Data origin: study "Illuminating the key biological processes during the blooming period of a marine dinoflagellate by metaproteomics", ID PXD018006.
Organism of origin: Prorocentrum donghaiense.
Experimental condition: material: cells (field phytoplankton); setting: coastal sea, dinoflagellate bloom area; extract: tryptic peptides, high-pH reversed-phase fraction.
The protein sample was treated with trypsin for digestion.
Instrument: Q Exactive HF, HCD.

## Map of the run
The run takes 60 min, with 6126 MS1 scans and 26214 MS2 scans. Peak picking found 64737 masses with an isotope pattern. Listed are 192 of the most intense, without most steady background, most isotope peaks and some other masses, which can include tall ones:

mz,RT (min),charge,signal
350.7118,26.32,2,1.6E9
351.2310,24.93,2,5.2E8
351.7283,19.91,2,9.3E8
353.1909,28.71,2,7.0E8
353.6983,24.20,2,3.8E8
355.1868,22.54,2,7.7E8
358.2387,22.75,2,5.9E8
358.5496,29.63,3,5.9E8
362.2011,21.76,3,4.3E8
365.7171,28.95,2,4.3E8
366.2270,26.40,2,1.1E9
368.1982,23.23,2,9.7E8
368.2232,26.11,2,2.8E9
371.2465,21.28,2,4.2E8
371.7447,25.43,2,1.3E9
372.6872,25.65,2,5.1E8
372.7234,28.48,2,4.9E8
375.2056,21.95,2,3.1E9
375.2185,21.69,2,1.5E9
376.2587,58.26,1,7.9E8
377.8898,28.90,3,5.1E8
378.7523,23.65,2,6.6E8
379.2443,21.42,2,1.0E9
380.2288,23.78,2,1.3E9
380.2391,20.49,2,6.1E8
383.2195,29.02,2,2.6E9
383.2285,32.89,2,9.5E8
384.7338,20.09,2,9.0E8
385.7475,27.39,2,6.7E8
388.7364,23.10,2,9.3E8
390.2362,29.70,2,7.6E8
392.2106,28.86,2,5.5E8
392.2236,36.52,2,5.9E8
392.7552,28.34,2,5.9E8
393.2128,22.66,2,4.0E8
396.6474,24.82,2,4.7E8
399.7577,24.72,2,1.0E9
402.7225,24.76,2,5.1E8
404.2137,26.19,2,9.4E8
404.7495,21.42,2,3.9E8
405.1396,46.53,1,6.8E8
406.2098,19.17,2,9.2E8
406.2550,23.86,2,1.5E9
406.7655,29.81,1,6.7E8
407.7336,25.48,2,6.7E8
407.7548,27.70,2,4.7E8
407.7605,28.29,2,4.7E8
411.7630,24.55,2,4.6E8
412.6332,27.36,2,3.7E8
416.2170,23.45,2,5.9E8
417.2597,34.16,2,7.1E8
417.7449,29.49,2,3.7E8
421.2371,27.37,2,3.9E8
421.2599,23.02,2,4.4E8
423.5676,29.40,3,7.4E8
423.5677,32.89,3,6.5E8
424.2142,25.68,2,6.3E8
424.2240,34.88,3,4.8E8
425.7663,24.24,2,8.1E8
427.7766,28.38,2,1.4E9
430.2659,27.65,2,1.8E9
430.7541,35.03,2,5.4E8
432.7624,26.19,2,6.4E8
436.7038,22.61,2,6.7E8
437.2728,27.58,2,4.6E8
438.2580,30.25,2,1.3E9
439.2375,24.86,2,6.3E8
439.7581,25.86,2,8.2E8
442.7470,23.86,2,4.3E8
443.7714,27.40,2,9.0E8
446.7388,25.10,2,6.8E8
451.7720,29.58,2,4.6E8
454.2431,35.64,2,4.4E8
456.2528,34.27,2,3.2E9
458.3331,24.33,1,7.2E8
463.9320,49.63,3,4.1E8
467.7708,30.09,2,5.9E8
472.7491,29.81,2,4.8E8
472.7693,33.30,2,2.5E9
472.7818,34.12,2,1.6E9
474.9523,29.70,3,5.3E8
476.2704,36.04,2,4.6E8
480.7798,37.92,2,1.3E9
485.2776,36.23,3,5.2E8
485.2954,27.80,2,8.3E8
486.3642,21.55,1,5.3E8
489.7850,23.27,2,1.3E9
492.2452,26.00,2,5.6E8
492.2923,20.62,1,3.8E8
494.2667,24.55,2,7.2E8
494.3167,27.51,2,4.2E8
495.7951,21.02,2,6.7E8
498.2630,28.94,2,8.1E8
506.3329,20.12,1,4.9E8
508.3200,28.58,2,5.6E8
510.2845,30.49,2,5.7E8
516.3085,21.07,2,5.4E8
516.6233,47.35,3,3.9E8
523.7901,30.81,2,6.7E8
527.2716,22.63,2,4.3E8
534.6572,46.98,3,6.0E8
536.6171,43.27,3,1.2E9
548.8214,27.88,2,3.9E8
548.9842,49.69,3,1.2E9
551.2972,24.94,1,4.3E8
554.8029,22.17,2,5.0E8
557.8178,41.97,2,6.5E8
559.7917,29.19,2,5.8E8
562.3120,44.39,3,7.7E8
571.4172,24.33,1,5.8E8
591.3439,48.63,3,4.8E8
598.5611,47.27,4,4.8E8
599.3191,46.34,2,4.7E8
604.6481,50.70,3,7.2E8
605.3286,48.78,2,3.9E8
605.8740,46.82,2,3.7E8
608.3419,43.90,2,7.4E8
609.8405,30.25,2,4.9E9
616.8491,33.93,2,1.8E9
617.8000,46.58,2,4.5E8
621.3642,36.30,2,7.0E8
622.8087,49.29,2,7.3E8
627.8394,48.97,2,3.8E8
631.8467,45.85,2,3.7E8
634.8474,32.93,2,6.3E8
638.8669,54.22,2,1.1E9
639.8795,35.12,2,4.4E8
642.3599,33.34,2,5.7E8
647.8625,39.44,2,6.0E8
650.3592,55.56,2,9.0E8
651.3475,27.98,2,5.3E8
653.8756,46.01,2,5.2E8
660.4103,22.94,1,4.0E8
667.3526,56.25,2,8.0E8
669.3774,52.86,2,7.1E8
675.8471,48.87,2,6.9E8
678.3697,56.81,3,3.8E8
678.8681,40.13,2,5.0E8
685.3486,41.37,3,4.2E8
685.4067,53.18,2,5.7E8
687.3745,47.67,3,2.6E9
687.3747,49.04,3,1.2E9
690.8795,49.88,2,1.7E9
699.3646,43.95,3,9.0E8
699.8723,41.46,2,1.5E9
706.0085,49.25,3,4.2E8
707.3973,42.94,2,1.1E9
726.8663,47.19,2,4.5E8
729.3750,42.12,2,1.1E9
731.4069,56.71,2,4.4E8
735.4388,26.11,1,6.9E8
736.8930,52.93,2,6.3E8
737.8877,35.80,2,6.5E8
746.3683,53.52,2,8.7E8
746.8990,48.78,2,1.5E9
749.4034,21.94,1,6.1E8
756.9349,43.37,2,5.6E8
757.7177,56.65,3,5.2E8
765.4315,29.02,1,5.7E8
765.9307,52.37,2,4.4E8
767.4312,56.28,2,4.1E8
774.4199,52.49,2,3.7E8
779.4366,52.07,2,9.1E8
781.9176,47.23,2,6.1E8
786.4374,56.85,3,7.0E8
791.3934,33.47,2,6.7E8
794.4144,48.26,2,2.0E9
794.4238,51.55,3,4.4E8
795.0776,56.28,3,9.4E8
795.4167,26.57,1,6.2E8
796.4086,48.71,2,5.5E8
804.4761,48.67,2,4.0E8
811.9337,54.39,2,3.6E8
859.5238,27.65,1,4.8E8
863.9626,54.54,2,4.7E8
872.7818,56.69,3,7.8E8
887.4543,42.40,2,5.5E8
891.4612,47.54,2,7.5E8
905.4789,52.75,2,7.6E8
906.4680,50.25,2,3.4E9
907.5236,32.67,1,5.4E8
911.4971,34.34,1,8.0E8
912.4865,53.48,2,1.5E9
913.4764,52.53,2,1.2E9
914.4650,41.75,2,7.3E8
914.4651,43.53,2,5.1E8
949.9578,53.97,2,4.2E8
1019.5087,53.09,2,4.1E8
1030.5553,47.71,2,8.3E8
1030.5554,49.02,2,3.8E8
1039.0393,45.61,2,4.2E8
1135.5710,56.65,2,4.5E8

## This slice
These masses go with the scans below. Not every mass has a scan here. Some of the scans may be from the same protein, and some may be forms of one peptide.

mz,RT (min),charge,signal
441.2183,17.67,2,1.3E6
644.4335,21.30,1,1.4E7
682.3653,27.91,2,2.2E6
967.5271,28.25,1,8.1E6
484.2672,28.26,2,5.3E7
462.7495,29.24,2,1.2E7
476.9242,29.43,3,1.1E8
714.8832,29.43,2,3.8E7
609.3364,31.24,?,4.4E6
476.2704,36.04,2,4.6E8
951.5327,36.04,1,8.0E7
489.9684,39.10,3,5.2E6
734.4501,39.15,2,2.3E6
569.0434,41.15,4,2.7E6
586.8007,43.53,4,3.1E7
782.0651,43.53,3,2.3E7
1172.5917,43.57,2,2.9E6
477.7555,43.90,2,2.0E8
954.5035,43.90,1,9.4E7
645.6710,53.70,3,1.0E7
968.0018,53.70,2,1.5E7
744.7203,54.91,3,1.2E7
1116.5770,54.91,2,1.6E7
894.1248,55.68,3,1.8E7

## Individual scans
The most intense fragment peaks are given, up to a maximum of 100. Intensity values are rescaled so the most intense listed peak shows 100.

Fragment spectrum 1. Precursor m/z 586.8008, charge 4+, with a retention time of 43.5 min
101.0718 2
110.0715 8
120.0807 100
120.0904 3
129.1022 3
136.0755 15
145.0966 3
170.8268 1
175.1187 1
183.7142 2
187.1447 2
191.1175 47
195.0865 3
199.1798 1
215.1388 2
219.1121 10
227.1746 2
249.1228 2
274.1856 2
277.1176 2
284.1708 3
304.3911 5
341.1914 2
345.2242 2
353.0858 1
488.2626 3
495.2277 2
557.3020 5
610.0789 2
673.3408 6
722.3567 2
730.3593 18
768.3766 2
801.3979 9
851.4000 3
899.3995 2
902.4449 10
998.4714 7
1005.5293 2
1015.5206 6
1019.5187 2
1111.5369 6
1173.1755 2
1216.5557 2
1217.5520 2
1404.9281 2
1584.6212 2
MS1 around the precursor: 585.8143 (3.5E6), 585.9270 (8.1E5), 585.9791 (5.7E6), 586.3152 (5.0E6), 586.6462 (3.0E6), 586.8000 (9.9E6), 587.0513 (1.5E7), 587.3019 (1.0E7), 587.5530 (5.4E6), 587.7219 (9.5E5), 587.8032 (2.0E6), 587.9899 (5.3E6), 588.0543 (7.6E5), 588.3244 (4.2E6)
Fragment assignments: 110.07 = H immonium | 120.08 = F immonium | 129.10 = y1-H2O+ | 187.14 = internal LT-CO | 191.12 = a2+ | 195.09 = internal GH | 199.18 = internal IL-CO | 215.14 = internal LT | 219.11 = b2+ | 227.17 = internal IL | 249.12 = internal FE-CO | 277.12 = internal FE | 284.17 = y2+ | 341.19 = y3+ | 488.26 = y4+ | 495.23 = b4+ | 673.34 = y7+ | 722.36 = b6+ | 730.36 = y8+ | 801.40 = y9+ | 899.40 = b8-NH3+ | 902.44 = y10+ | 1015.52 = y11+ | 1216.56 = b11+ | 1217.55 = b11+ isotope
Match: AFFENLGHSNVILTAGGGAFGHK - confident

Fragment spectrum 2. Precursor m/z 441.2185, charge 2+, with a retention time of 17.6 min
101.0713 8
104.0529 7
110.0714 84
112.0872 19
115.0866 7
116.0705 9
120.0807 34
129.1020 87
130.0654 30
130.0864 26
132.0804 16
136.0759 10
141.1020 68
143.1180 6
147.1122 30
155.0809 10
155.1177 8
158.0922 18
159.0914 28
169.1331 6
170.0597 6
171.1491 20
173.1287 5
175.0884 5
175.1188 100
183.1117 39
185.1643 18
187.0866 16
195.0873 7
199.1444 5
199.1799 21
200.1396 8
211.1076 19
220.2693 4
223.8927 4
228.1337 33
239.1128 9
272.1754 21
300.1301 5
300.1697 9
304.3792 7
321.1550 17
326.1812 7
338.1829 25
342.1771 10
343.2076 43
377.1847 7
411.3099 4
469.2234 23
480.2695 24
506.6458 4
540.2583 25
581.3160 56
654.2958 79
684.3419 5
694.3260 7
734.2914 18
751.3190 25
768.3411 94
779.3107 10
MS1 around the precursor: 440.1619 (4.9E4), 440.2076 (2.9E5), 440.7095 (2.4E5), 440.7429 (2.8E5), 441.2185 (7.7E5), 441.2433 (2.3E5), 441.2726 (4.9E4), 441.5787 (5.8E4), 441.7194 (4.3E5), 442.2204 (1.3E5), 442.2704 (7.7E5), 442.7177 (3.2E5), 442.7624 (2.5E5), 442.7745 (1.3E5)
Fragment assignments: 104.05 = M immonium | 112.09 = R-NH3 immonium | 136.08 = Y immonium | 158.09 = y1-NH3+ | 175.12 = y1+ | 200.14 = a2+ | 211.11 = b2-NH3+ | 228.13 = b2+ | 300.13 = internal NNA | 321.16 = y2-NH3+ | 338.18 = y2+ | 342.18 = b3+ | 469.22 = y3+ | 540.26 = y4+ | 654.30 = y5+ | 751.32 = y6-NH3+ | 768.34 = y6+
Match: INNAMYR - confident

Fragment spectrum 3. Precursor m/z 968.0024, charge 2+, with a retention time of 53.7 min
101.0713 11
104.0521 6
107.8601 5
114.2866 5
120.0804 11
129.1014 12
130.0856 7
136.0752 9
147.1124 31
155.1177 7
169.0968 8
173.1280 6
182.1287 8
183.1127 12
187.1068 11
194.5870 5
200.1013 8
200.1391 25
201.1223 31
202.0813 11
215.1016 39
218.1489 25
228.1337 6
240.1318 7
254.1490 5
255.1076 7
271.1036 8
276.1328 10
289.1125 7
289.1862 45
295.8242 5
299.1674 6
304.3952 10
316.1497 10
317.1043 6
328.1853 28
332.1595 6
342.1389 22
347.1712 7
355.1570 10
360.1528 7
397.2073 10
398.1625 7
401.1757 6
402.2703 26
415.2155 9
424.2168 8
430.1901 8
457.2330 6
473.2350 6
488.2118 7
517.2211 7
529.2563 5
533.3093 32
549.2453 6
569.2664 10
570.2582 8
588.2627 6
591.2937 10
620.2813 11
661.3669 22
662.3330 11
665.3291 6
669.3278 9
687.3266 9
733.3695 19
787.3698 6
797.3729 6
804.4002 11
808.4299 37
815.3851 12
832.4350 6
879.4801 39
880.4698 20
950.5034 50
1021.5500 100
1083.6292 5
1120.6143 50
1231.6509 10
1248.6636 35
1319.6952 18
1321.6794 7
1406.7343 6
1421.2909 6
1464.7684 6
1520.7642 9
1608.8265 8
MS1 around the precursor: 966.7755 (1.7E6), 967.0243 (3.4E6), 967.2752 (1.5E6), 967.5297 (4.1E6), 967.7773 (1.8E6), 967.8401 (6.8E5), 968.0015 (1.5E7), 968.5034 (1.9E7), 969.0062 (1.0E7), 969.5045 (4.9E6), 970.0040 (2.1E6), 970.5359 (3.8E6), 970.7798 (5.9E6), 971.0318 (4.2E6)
Fragment assignments: 101.07 = Q immonium | 104.05 = M immonium | 120.08 = F immonium | 129.10 = y1-H2O+ | 130.09 = y1-NH3+ | 147.11 = y1+ | 187.11 = a2+ | 200.10 = internal AQ | 200.14 = y2-H2O+ | 201.12 = y2-NH3+ | 202.08 = internal SGG | 215.10 = b2+ | 218.15 = y2+ | 228.13 = internal QV | 276.13 = internal FQ | 289.11 = internal SGGS | 289.19 = y3+ | 299.17 = internal AQV | 316.15 = internal DLS | 328.19 = b3+ | 347.17 = internal AFQ | 397.21 = b4-H2O+ | 402.27 = y4+ | 415.22 = b4+ | 529.26 = b6+ | 533.31 = y5+ | 661.37 = y6+ | 669.33 = b8-H2O+ | 687.33 = b8+ | 797.37 = b9-H2O+ | 804.40 = y17++ | 808.43 = y7+ | 815.39 = b9+ | 879.48 = y8+ | 950.50 = y9+ | 1021.55 = y10+ | 1120.61 = y11+ | 1231.65 = y12-NH3+ | 1248.66 = y12+ | 1319.70 = y13+ | 1406.73 = y14+ | 1520.76 = y16+
Match: VDLSGGSAQVAAAFQMLAAK - confident

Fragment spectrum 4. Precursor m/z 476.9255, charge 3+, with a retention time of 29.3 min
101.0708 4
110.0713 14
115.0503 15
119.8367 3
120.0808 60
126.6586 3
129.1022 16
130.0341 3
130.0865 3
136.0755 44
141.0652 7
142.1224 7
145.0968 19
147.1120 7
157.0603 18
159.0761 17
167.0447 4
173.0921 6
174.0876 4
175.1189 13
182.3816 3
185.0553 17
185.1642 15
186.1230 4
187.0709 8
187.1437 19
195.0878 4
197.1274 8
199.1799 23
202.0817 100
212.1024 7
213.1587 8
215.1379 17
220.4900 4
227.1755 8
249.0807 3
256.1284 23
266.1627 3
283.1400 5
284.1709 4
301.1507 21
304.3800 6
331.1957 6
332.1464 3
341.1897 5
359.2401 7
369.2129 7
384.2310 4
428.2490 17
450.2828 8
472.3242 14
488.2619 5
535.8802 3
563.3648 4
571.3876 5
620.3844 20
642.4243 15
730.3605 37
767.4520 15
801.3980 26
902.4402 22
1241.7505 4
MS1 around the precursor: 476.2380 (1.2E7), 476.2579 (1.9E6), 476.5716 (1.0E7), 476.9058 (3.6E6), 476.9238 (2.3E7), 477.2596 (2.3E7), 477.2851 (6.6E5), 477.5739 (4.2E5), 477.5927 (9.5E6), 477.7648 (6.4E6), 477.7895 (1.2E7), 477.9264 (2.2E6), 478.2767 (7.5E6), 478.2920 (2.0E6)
Against scan 1, the neutral mass is about 915.42 Da lighter. Recurring here: that scan's y2+, y3+, y4+, y8+, y9+ and y10+.
Fragment assignments: 110.07 = H immonium | 115.05 = internal GG | 120.08 = F immonium | 129.10 = y1-H2O+ | 130.09 = y1-NH3+ | 145.10 = internal TA-CO | 147.11 = y1+ | 173.09 = internal TA | 174.09 = a2+ | 185.06 = b2-NH3+ | 185.16 = internal VI-CO | 187.14 = internal LT-CO | 195.09 = internal GH | 197.13 = internal LT-H2O | 199.18 = internal IL-CO | 202.08 = b2+ | 213.16 = internal VI | 215.14 = internal LT | 227.18 = internal IL | 266.16 = y2-H2O+ | 283.14 = b3-H2O+ | 284.17 = y2+ | 301.15 = b3+ | 341.19 = y3+ | 488.26 = y4+ | 730.36 = y8+ | 801.40 = y9+ | 902.44 = y10+
Match: SNVILTAGGGAFGHK - confident

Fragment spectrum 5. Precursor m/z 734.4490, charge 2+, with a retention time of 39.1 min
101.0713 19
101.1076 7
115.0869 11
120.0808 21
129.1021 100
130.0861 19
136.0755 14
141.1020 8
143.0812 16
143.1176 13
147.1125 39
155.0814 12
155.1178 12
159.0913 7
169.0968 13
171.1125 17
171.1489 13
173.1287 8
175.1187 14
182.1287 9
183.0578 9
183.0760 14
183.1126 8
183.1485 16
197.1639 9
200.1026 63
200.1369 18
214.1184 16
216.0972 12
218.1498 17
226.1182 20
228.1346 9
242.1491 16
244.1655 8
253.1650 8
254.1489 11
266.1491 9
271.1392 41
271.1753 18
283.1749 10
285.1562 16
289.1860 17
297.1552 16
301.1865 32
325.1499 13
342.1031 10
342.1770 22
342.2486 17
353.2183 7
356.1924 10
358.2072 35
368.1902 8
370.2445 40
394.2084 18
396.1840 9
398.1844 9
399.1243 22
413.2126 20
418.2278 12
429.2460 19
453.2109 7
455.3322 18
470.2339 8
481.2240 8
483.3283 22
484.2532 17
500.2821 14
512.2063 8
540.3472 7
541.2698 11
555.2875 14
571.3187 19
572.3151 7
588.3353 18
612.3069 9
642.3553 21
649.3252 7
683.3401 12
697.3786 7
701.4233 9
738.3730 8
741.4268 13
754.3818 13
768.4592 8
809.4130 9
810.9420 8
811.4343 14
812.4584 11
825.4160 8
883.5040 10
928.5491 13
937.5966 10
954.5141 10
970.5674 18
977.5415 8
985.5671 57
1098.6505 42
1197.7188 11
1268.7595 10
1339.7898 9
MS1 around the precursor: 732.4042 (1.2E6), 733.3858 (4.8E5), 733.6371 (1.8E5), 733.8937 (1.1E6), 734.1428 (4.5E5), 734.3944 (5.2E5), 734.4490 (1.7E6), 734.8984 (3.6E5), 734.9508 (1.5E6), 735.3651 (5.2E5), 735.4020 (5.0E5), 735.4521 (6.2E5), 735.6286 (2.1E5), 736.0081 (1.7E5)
Fragment assignments: 101.11 = a1+ | 129.10 = y1-H2O+ | 130.09 = y1-NH3+ | 147.11 = y1+ | 182.13 = b2-H2O+ | 183.11 = b2-NH3+ | 200.14 = b2+ | 218.15 = y2+ | 228.13 = internal IGG | 242.15 = internal AAV | 253.17 = b3-H2O+ | 254.15 = b3-NH3+ | 271.18 = b3+ | 285.16 = internal IGGG | 289.19 = y3+ | 342.25 = a4+ | 353.22 = b4-NH3+ | 370.24 = b4+ | 418.23 = y4+ | 455.33 = a5+ | 483.33 = b5+ | 540.35 = b6+ | 588.34 = y6+ | 701.42 = y7+ | 928.55 = y10+ | 937.60 = b11+ | 985.57 = y11+ | 1098.65 = y12+ | 1197.72 = y13+ | 1268.76 = y14+ | 1339.79 = y15+
Match: KAAVIGGGLLGLEAAK - confident

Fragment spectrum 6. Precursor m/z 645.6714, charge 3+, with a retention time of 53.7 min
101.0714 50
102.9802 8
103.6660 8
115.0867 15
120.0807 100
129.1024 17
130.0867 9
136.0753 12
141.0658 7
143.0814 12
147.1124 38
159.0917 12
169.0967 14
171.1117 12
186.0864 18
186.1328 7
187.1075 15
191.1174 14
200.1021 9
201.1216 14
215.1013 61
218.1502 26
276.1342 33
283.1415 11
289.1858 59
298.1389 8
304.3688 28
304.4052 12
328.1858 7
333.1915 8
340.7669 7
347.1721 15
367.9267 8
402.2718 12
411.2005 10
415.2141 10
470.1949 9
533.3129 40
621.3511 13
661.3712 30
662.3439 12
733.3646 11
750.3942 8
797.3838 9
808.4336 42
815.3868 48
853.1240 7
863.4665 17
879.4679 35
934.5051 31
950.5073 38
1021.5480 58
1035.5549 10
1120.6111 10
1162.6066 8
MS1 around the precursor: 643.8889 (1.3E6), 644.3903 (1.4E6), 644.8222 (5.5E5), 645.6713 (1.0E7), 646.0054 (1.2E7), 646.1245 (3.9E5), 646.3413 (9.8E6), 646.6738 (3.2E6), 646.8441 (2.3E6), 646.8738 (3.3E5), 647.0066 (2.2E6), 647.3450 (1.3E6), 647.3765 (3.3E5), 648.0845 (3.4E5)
Same neutral mass as scan 3, in a different charge state and at about the same time. Recurring here: scan 3's y4+, y5+, y6+, y7+, y8+, y9+, y10+ and y11+.
Fragment assignments: 101.07 = Q immonium | 115.09 = internal AA-CO | 120.08 = F immonium | 129.10 = y1-H2O+ | 130.09 = y1-NH3+ | 143.08 = internal AA | 147.11 = y1+ | 171.11 = internal VA | 187.11 = a2+ | 200.10 = internal AQ | 201.12 = y2-NH3+ | 215.10 = b2+ | 218.15 = y2+ | 276.13 = internal FQ | 289.19 = y3+ | 328.19 = b3+ | 347.17 = internal AFQ | 402.27 = y4+ | 415.21 = b4+ | 533.31 = y5+ | 661.37 = y6+ | 797.38 = b9-H2O+ | 808.43 = y7+ | 815.39 = b9+ | 879.47 = y8+ | 950.51 = y9+ | 1021.55 = y10+ | 1120.61 = y11+
Match: VDLSGGSAQVAAAFQMLAAK - confident

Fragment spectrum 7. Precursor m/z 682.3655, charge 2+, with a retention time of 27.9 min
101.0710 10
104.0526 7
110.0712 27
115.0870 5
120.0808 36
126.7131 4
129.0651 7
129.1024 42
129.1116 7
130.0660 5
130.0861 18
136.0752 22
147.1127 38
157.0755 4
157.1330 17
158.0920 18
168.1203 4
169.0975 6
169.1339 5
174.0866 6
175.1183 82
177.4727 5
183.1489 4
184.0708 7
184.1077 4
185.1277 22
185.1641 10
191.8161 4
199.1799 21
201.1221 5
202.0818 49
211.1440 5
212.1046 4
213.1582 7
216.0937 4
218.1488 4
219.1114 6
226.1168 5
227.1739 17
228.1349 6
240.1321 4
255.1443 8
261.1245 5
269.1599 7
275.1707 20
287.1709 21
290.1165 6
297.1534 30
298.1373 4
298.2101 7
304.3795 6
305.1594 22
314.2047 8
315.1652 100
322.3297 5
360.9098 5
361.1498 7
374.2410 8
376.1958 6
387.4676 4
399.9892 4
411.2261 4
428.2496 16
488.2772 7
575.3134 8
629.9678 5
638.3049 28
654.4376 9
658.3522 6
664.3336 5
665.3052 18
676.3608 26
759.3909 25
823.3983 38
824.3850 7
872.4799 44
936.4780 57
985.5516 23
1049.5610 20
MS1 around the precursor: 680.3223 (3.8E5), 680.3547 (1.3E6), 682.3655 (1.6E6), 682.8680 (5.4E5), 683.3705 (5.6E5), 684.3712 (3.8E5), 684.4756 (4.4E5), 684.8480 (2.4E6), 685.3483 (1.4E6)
Fragment assignments: 101.07 = internal GA-CO | 104.05 = M immonium | 129.07 = internal GA | 129.10 = y1-H2O+ | 130.09 = y1-NH3+ | 147.11 = y1+ | 174.09 = a2+ | 184.07 = b2-H2O+ | 199.18 = internal LI-CO | 201.12 = y2-NH3+ | 202.08 = b2+ | 218.15 = y2+ | 227.17 = internal LI | 228.13 = internal VGA | 261.12 = internal IM(ox) | 275.17 = y3+ | 287.17 = a3+ | 297.15 = b3-H2O+ | 298.14 = b3-NH3+ | 314.20 = internal SLI | 315.17 = b3+ | 374.24 = y4+ | 411.23 = b4-NH3+ | 428.25 = b4+ | 488.28 = y5+ | 575.31 = y6+ | 658.35 = y7-H2O+ | 676.36 = y7+ | 823.40 = y8+ | 872.48 = y9-CH4SO+ | 936.48 = y9+ | 1049.56 = y10+
Match: NSLIIM(ox)TSNVGAK - confident

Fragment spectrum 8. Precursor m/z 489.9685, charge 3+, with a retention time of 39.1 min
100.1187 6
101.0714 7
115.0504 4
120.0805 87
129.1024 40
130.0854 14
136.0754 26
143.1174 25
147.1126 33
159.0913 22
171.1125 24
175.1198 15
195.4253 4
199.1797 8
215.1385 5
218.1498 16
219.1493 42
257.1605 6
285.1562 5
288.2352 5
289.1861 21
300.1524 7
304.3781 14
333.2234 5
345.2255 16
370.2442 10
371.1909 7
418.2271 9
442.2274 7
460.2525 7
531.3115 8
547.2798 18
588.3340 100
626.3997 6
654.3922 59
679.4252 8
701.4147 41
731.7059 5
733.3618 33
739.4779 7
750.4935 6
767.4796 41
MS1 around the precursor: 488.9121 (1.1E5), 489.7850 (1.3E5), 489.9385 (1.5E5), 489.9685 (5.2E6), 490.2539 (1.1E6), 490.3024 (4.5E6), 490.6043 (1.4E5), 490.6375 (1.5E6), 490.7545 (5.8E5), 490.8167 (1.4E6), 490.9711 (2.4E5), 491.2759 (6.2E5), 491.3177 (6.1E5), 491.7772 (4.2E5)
Same neutral mass as scan 5, in a different charge state and at about the same time. The peaks in common include scan 5's b4+, y1+, y2+, y3+, y4+, y6+ and y7+.
Fragment assignments: 115.05 = internal GG | 129.10 = y1-H2O+ | 130.09 = y1-NH3+ | 143.12 = internal AV-CO | 147.11 = y1+ | 171.11 = internal AV | 218.15 = y2+ | 285.16 = internal IGGG | 289.19 = y3+ | 300.15 = internal GLE | 370.24 = b4+ | 371.19 = internal GLEA | 418.23 = y4+ | 531.31 = y5+ | 588.33 = y6+ | 626.40 = a8+ | 654.39 = b8+ | 701.41 = y7+ | 739.48 = a9+ | 767.48 = b9+
Match: KAAVIGGGLLGLEAAK - confident

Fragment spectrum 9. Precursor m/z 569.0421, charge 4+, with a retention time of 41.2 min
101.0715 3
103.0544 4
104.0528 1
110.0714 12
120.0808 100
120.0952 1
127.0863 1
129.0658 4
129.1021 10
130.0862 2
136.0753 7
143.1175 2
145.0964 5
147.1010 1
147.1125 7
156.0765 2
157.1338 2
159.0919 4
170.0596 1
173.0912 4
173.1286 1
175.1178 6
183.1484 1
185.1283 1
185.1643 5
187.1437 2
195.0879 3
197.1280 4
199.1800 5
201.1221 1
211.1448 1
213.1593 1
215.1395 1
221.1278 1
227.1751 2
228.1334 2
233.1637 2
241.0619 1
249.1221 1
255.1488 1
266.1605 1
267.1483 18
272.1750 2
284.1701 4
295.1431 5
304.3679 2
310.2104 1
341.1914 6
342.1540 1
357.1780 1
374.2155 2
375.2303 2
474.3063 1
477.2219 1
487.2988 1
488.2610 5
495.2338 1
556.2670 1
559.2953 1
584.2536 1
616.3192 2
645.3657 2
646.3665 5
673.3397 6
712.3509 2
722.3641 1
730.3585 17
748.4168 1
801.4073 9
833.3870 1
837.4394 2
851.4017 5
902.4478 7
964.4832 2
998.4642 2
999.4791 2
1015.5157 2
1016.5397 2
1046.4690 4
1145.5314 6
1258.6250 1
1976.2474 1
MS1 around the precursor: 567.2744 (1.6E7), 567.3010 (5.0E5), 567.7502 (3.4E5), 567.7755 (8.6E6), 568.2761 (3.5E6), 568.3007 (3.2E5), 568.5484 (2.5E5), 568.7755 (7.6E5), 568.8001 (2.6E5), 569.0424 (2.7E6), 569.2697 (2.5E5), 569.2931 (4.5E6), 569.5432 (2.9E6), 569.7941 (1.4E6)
Compared with scan 1, this peptide measures about 71.03 Da lighter. The peaks in common include that scan's y2+, y3+, y4+, y7+, y8+, y9+, y10+ and y11+. Moved by the same mass: that scan's b11+ to 1145.53 (b10+ here).
Fragment assignments: 101.07 = internal AG-CO | 110.07 = H immonium | 120.08 = F immonium | 129.07 = internal AG | 129.10 = y1-H2O+ | 130.09 = y1-NH3+ | 145.10 = internal TA-CO | 147.11 = y1+ | 173.09 = internal TA | 185.16 = internal VI-CO | 187.14 = internal LT-CO | 195.09 = internal GH | 197.13 = internal LT-H2O | 199.18 = internal IL-CO | 213.16 = internal VI | 215.14 = internal LT | 227.18 = internal IL | 228.13 = internal NL | 266.16 = y2-H2O+ | 267.15 = a2+ | 284.17 = y2+ | 295.14 = b2+ | 341.19 = y3+ | 342.15 = internal FGH | 357.18 = y8-NH3++ | 488.26 = y4+ | 559.30 = y5+ | 616.32 = y6+ | 673.34 = y7+ | 730.36 = y8+ | 801.41 = y9+ | 902.45 = y10+ | 1015.52 = y11+ | 1046.47 = b9+ | 1145.53 = b10+ | 1258.63 = b11+
Match: FFENLGHSNVILTAGGGAFGHK - confident

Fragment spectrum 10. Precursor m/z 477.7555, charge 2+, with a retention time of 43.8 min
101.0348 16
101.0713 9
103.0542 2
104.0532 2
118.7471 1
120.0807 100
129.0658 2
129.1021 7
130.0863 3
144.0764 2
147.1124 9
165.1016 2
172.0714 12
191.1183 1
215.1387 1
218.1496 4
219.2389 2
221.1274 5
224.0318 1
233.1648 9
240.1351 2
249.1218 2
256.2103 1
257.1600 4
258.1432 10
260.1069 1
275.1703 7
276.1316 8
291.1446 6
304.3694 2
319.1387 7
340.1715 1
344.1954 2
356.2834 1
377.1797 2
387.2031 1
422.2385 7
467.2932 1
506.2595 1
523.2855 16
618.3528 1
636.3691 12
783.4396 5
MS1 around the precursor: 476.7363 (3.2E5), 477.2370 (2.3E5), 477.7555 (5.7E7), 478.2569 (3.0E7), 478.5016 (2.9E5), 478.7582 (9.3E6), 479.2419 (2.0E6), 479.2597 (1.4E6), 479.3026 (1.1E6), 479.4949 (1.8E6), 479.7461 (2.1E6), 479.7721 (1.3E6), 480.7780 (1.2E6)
Fragment assignments: 101.03 = b1+ | 101.07 = Q immonium | 120.08 = F immonium | 129.10 = y1-H2O+ | 130.09 = y1-NH3+ | 144.08 = a2+ | 147.11 = y1+ | 172.07 = b2+ | 215.14 = internal LT | 221.13 = internal TF-CO | 249.12 = internal TF | 257.16 = y2-H2O+ | 258.14 = y2-NH3+ | 275.17 = y2+ | 276.13 = internal FQ | 291.14 = a3+ | 319.14 = b3+ | 377.18 = internal TFQ | 422.24 = y3+ | 506.26 = y4-NH3+ | 523.29 = y4+ | 618.35 = y5-H2O+ | 636.37 = y5+ | 783.44 = y6+
Match: (carb)-GAFLTFQK - probable

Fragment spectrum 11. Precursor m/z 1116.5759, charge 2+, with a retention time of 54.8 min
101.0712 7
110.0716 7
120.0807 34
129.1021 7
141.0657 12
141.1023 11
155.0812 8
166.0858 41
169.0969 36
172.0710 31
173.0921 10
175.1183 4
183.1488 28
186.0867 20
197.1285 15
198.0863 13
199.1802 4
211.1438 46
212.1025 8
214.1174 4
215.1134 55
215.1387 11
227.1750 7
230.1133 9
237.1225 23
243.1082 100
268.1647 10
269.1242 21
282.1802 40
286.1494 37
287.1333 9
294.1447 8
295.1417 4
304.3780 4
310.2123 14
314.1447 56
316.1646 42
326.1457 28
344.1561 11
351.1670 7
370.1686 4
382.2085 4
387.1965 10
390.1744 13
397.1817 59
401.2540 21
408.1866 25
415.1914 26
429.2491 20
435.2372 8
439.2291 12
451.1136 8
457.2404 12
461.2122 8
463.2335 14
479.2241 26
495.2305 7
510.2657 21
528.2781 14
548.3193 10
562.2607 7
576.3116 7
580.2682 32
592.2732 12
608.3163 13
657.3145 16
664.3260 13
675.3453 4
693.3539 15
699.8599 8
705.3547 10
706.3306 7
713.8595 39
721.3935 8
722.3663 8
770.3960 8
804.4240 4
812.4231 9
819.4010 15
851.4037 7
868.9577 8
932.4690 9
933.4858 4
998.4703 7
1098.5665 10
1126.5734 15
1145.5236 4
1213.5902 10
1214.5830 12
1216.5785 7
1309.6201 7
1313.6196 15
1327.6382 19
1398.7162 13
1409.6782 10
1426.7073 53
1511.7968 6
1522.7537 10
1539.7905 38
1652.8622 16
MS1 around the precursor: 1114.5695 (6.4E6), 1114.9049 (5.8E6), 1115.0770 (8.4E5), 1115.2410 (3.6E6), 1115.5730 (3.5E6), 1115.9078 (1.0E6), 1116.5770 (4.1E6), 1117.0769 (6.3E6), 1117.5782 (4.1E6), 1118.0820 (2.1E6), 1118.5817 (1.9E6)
Fragment assignments: 110.07 = H immonium | 120.08 = F immonium | 166.09 = y1+ | 172.07 = internal GGG | 183.15 = a2+ | 186.09 = internal AGG | 211.14 = b2+ | 212.10 = internal TAG-H2O | 230.11 = internal TAG | 237.12 = y2+ | 243.11 = internal AGGG | 282.18 = b3+ | 287.13 = internal TAGG | 294.14 = y3+ | 316.16 = internal PAF | 351.17 = y4+ | 401.25 = a4+ | 408.19 = y5+ | 429.25 = b4+ | 463.23 = internal PAFF | 479.22 = y6+ | 548.32 = a5+ | 562.26 = y7-H2O+ | 576.31 = b5+ | 580.27 = y7+ | 592.27 = internal PAFFE | 664.33 = b12++ | 675.35 = y8-H2O+ | 693.35 = y8+ | 705.35 = b6+ | 713.86 = b13++ | 770.40 = b14++ | 819.40 = b7+ | 868.96 = b16-NH3++ | 1098.57 = a10+ | 1126.57 = b10+ | 1213.59 = b11+ | 1214.58 = b11+ isotope | 1309.62 = b12-H2O+ | 1327.64 = b12+ | 1398.72 = a13+ | 1409.68 = b13-NH3+ | 1426.71 = b13+ | 1511.80 = a14+ | 1522.75 = b14-NH3+ | 1539.79 = b14+ | 1652.86 = b15+
Match: LPAFFENLGHSNVILTAGGGAF - confident

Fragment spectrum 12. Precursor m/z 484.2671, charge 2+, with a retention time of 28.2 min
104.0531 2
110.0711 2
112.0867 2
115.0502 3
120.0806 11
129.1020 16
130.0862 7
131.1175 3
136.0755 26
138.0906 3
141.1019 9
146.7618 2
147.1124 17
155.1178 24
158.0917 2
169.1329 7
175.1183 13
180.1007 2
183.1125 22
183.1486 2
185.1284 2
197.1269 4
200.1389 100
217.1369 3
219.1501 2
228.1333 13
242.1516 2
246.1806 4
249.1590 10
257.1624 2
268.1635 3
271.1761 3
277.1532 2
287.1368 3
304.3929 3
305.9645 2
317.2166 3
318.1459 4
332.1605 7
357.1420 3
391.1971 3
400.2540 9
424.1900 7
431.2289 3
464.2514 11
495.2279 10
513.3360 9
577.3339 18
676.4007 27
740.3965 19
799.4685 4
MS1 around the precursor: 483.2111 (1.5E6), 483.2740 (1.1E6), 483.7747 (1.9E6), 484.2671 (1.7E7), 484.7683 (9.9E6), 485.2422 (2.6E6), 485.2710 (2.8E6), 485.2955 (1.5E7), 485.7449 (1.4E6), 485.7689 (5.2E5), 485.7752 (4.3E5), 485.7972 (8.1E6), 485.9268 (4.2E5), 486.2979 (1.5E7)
Fragment assignments: 104.05 = M immonium | 129.10 = y1-H2O+ | 130.09 = y1-NH3+ | 136.08 = Y immonium | 147.11 = y1+ | 200.14 = a2+ | 228.13 = b2+ | 246.18 = y2+ | 249.16 = internal LY-CO | 277.15 = internal LY | 317.22 = y3+ | 318.15 = internal M(ox)AV | 332.16 = internal IM(ox)A | 391.20 = b3+ | 400.25 = y4-CH4SO+ | 424.19 = internal YIM(ox) | 431.23 = internal IM(ox)AV | 464.25 = y4+ | 495.23 = internal YIM(ox)A | 513.34 = y5-CH4SO+ | 577.33 = y5+ | 676.40 = y6-CH4SO+ | 740.40 = y6+
Match: NLYIM(ox)AVK - confident

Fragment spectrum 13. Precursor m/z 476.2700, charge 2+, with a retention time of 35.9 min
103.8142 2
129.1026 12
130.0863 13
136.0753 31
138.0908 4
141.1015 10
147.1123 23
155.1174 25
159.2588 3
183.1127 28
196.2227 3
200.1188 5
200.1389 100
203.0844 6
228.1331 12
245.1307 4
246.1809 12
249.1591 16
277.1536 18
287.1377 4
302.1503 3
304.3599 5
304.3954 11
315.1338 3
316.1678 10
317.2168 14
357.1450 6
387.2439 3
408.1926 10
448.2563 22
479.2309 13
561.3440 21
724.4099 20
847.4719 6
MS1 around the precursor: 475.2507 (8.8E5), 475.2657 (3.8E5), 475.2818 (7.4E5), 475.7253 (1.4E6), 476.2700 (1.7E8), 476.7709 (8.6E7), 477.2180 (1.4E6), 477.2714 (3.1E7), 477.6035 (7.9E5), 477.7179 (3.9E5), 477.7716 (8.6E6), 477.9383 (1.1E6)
Against scan 12, the neutral mass is about 15.99 Da lighter. Shared peaks include scan 12's b2+, y1+, y2+ and y3+. Shifted by that mass: that scan's y4+ to 448.26, y5+ to 561.34, y6+ to 724.41.
Fragment assignments: 129.10 = y1-H2O+ | 130.09 = y1-NH3+ | 136.08 = Y immonium | 147.11 = y1+ | 200.14 = a2+ | 203.08 = internal MA | 228.13 = b2+ | 245.13 = internal IM | 246.18 = y2+ | 249.16 = internal LY-CO | 277.15 = internal LY | 302.15 = internal MAV | 316.17 = internal IMA | 317.22 = y3+ | 408.19 = internal YIM | 448.26 = y4+ | 479.23 = internal YIMA | 561.34 = y5+ | 724.41 = y6+
Match: NLYIMAVK - confident

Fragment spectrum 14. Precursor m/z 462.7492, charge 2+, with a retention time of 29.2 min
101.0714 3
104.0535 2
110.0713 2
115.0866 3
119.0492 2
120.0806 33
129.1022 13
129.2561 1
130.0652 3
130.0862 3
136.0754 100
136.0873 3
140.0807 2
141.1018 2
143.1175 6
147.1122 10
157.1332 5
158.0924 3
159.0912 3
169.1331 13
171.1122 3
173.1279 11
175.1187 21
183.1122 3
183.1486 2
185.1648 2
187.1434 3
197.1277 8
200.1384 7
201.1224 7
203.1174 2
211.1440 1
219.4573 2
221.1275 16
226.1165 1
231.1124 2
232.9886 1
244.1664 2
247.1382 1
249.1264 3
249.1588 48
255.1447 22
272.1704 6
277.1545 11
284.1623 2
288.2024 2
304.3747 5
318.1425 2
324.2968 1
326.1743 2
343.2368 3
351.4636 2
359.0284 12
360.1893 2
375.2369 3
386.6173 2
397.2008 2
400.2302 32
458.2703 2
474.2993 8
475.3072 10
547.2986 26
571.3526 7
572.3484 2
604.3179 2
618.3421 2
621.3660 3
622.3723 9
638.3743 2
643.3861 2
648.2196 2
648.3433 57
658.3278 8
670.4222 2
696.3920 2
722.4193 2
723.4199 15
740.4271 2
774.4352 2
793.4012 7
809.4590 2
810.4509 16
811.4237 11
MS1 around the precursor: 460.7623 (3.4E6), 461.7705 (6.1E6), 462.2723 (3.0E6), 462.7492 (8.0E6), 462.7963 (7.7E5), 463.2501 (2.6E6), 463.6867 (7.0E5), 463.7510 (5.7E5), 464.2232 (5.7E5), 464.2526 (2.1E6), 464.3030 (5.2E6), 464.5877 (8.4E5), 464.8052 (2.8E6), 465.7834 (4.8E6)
Fragment assignments: 120.08 = F immonium | 136.08 = Y immonium | 158.09 = y1-NH3+ | 175.12 = y1+ | 226.12 = internal GAP | 249.16 = a2+ | 255.14 = y2-NH3+ | 272.17 = y2+ | 277.15 = b2+ | 360.19 = b3-H2O+ | 397.20 = y7-H2O++ | 400.23 = y4+ | 547.30 = y5+ | 648.34 = y6+ | 793.40 = y7-H2O+
Match: LYTFGAPR - possible; or IYTFGAPR - possible

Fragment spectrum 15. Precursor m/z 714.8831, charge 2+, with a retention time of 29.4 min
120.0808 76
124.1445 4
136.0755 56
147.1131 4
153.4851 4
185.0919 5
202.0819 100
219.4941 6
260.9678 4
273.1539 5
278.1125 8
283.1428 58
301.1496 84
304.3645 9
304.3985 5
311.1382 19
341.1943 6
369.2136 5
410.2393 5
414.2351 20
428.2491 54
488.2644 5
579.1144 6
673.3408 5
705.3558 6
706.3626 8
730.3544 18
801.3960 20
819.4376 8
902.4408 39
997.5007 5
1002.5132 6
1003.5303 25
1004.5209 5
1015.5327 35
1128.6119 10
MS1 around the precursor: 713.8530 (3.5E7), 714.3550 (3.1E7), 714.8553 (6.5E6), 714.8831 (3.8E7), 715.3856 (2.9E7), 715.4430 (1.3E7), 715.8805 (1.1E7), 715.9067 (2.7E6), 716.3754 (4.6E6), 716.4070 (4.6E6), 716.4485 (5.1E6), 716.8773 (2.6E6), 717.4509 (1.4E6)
The same neutral mass as scan 4, in a different charge state and at about the same time. Recurring here: scan 4's b2+, b3+, y1+, y3+, y4+, y8+, y9+ and y10+.
Fragment assignments: 120.08 = F immonium | 147.11 = y1+ | 202.08 = b2+ | 273.15 = a3+ | 283.14 = b3-H2O+ | 301.15 = b3+ | 341.19 = y3+ | 414.24 = b4+ | 488.26 = y4+ | 673.34 = y7+ | 706.36 = prec-NH3++ | 730.35 = y8+ | 801.40 = y9+ | 902.44 = y10+ | 1015.53 = y11+ | 1128.61 = y12+
Match: SNVILTAGGGAFGHK - confident

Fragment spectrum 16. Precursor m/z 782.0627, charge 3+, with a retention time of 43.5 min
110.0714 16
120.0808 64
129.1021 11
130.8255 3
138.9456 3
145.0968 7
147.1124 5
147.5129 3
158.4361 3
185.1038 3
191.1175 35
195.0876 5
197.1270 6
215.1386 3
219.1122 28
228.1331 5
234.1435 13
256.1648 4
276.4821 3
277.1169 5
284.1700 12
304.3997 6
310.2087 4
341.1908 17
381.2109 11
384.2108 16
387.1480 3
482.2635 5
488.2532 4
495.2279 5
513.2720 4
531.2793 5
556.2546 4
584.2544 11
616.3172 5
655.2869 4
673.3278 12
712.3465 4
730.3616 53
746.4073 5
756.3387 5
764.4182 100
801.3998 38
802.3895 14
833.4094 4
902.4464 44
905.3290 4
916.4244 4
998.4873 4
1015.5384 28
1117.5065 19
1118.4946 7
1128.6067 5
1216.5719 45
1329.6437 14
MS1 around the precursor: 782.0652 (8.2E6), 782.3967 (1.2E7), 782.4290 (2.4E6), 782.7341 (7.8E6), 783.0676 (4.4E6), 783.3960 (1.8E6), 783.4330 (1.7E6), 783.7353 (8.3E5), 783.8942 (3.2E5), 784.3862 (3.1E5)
The same neutral mass as scan 1, at another charge and at about the same time. The peaks in common include that scan's b11+, y2+, y3+, y4+, y8+, y9+, y10+ and y11+.
Fragment assignments: 110.07 = H immonium | 120.08 = F immonium | 129.10 = y1-H2O+ | 147.11 = y1+ | 191.12 = a2+ | 195.09 = internal GH | 197.13 = internal LT-H2O | 215.14 = internal LT | 219.11 = b2+ | 228.13 = internal NL | 277.12 = internal FE | 284.17 = y2+ | 341.19 = y3+ | 488.25 = y4+ | 495.23 = b4+ | 616.32 = y6+ | 730.36 = y8+ | 801.40 = y9+ | 902.45 = y10+ | 916.42 = b8+ | 998.49 = y11-NH3+ | 1015.54 = y11+ | 1117.51 = b10+ | 1128.61 = y12+ | 1216.57 = b11+ | 1329.64 = b12+
Match: AFFENLGHSNVILTAGGGAFGHK - confident

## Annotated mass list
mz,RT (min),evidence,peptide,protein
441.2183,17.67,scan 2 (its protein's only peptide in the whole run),INNAMYR,Photosystem II 12 kDa extrinsic protein (A0ABN9T7R1) (rests on one peptide)
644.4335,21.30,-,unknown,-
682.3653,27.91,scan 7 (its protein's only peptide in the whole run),NSLIIM(ox)TSNVGAK,Clp ATPase C-terminal domain-containing protein (A0ABN9X046) (rests on one peptide)
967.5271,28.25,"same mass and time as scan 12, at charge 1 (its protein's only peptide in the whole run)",NLYIM(ox)AVK,60S ribosomal protein L23 (A0ABN9TEB1) (rests on one peptide)
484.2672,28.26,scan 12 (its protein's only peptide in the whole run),NLYIM(ox)AVK,60S ribosomal protein L23 (A0ABN9TEB1) (rests on one peptide)
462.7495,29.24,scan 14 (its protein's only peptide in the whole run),LYTFGAPR (I or L uncertain),Fungal lipase-type domain-containing protein (A0ABN9USG5) (rests on one peptide)
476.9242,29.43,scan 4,SNVILTAGGGAFGHK,rbcL
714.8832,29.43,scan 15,SNVILTAGGGAFGHK,rbcL
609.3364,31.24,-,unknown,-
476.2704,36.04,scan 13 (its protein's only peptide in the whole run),NLYIMAVK,60S ribosomal protein L23 (A0ABN9TEB1) (rests on one peptide)
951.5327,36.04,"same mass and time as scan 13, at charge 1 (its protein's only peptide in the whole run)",NLYIMAVK,60S ribosomal protein L23 (A0ABN9TEB1) (rests on one peptide)
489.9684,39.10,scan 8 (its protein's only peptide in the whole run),KAAVIGGGLLGLEAAK,Pyridine nucleotide-disulfide oxidoreductase domain-containing protein 1 (A0ABN9WJ34) (rests on one peptide)
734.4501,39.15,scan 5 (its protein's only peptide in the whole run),KAAVIGGGLLGLEAAK,Pyridine nucleotide-disulfide oxidoreductase domain-containing protein 1 (A0ABN9WJ34) (rests on one peptide)
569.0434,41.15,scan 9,FFENLGHSNVILTAGGGAFGHK,rbcL
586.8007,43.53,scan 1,AFFENLGHSNVILTAGGGAFGHK,rbcL
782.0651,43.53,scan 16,AFFENLGHSNVILTAGGGAFGHK,rbcL
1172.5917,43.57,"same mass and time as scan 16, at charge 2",AFFENLGHSNVILTAGGGAFGHK,rbcL
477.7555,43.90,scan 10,(carb)-GAFLTFQK,rbcL
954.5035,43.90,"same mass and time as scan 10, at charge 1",(carb)-GAFLTFQK,rbcL
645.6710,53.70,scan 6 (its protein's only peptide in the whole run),VDLSGGSAQVAAAFQMLAAK,K Homology domain-containing protein (A0ABN9UCL6) (rests on one peptide)
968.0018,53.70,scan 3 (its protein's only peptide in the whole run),VDLSGGSAQVAAAFQMLAAK,K Homology domain-containing protein (A0ABN9UCL6) (rests on one peptide)
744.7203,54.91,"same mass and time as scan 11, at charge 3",LPAFFENLGHSNVILTAGGGAF,rbcL
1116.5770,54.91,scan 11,LPAFFENLGHSNVILTAGGGAF,rbcL
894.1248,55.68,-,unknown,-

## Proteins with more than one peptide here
- Scans 1, 4, 9, 10, 11, 15 and 16: 5 peptides of ribulose-bisphosphate carboxylase (rbcL, U3NHZ5, Prorocentrum donghaiense). These scans cover residues 420-444 and 490-497 of its 637 residues.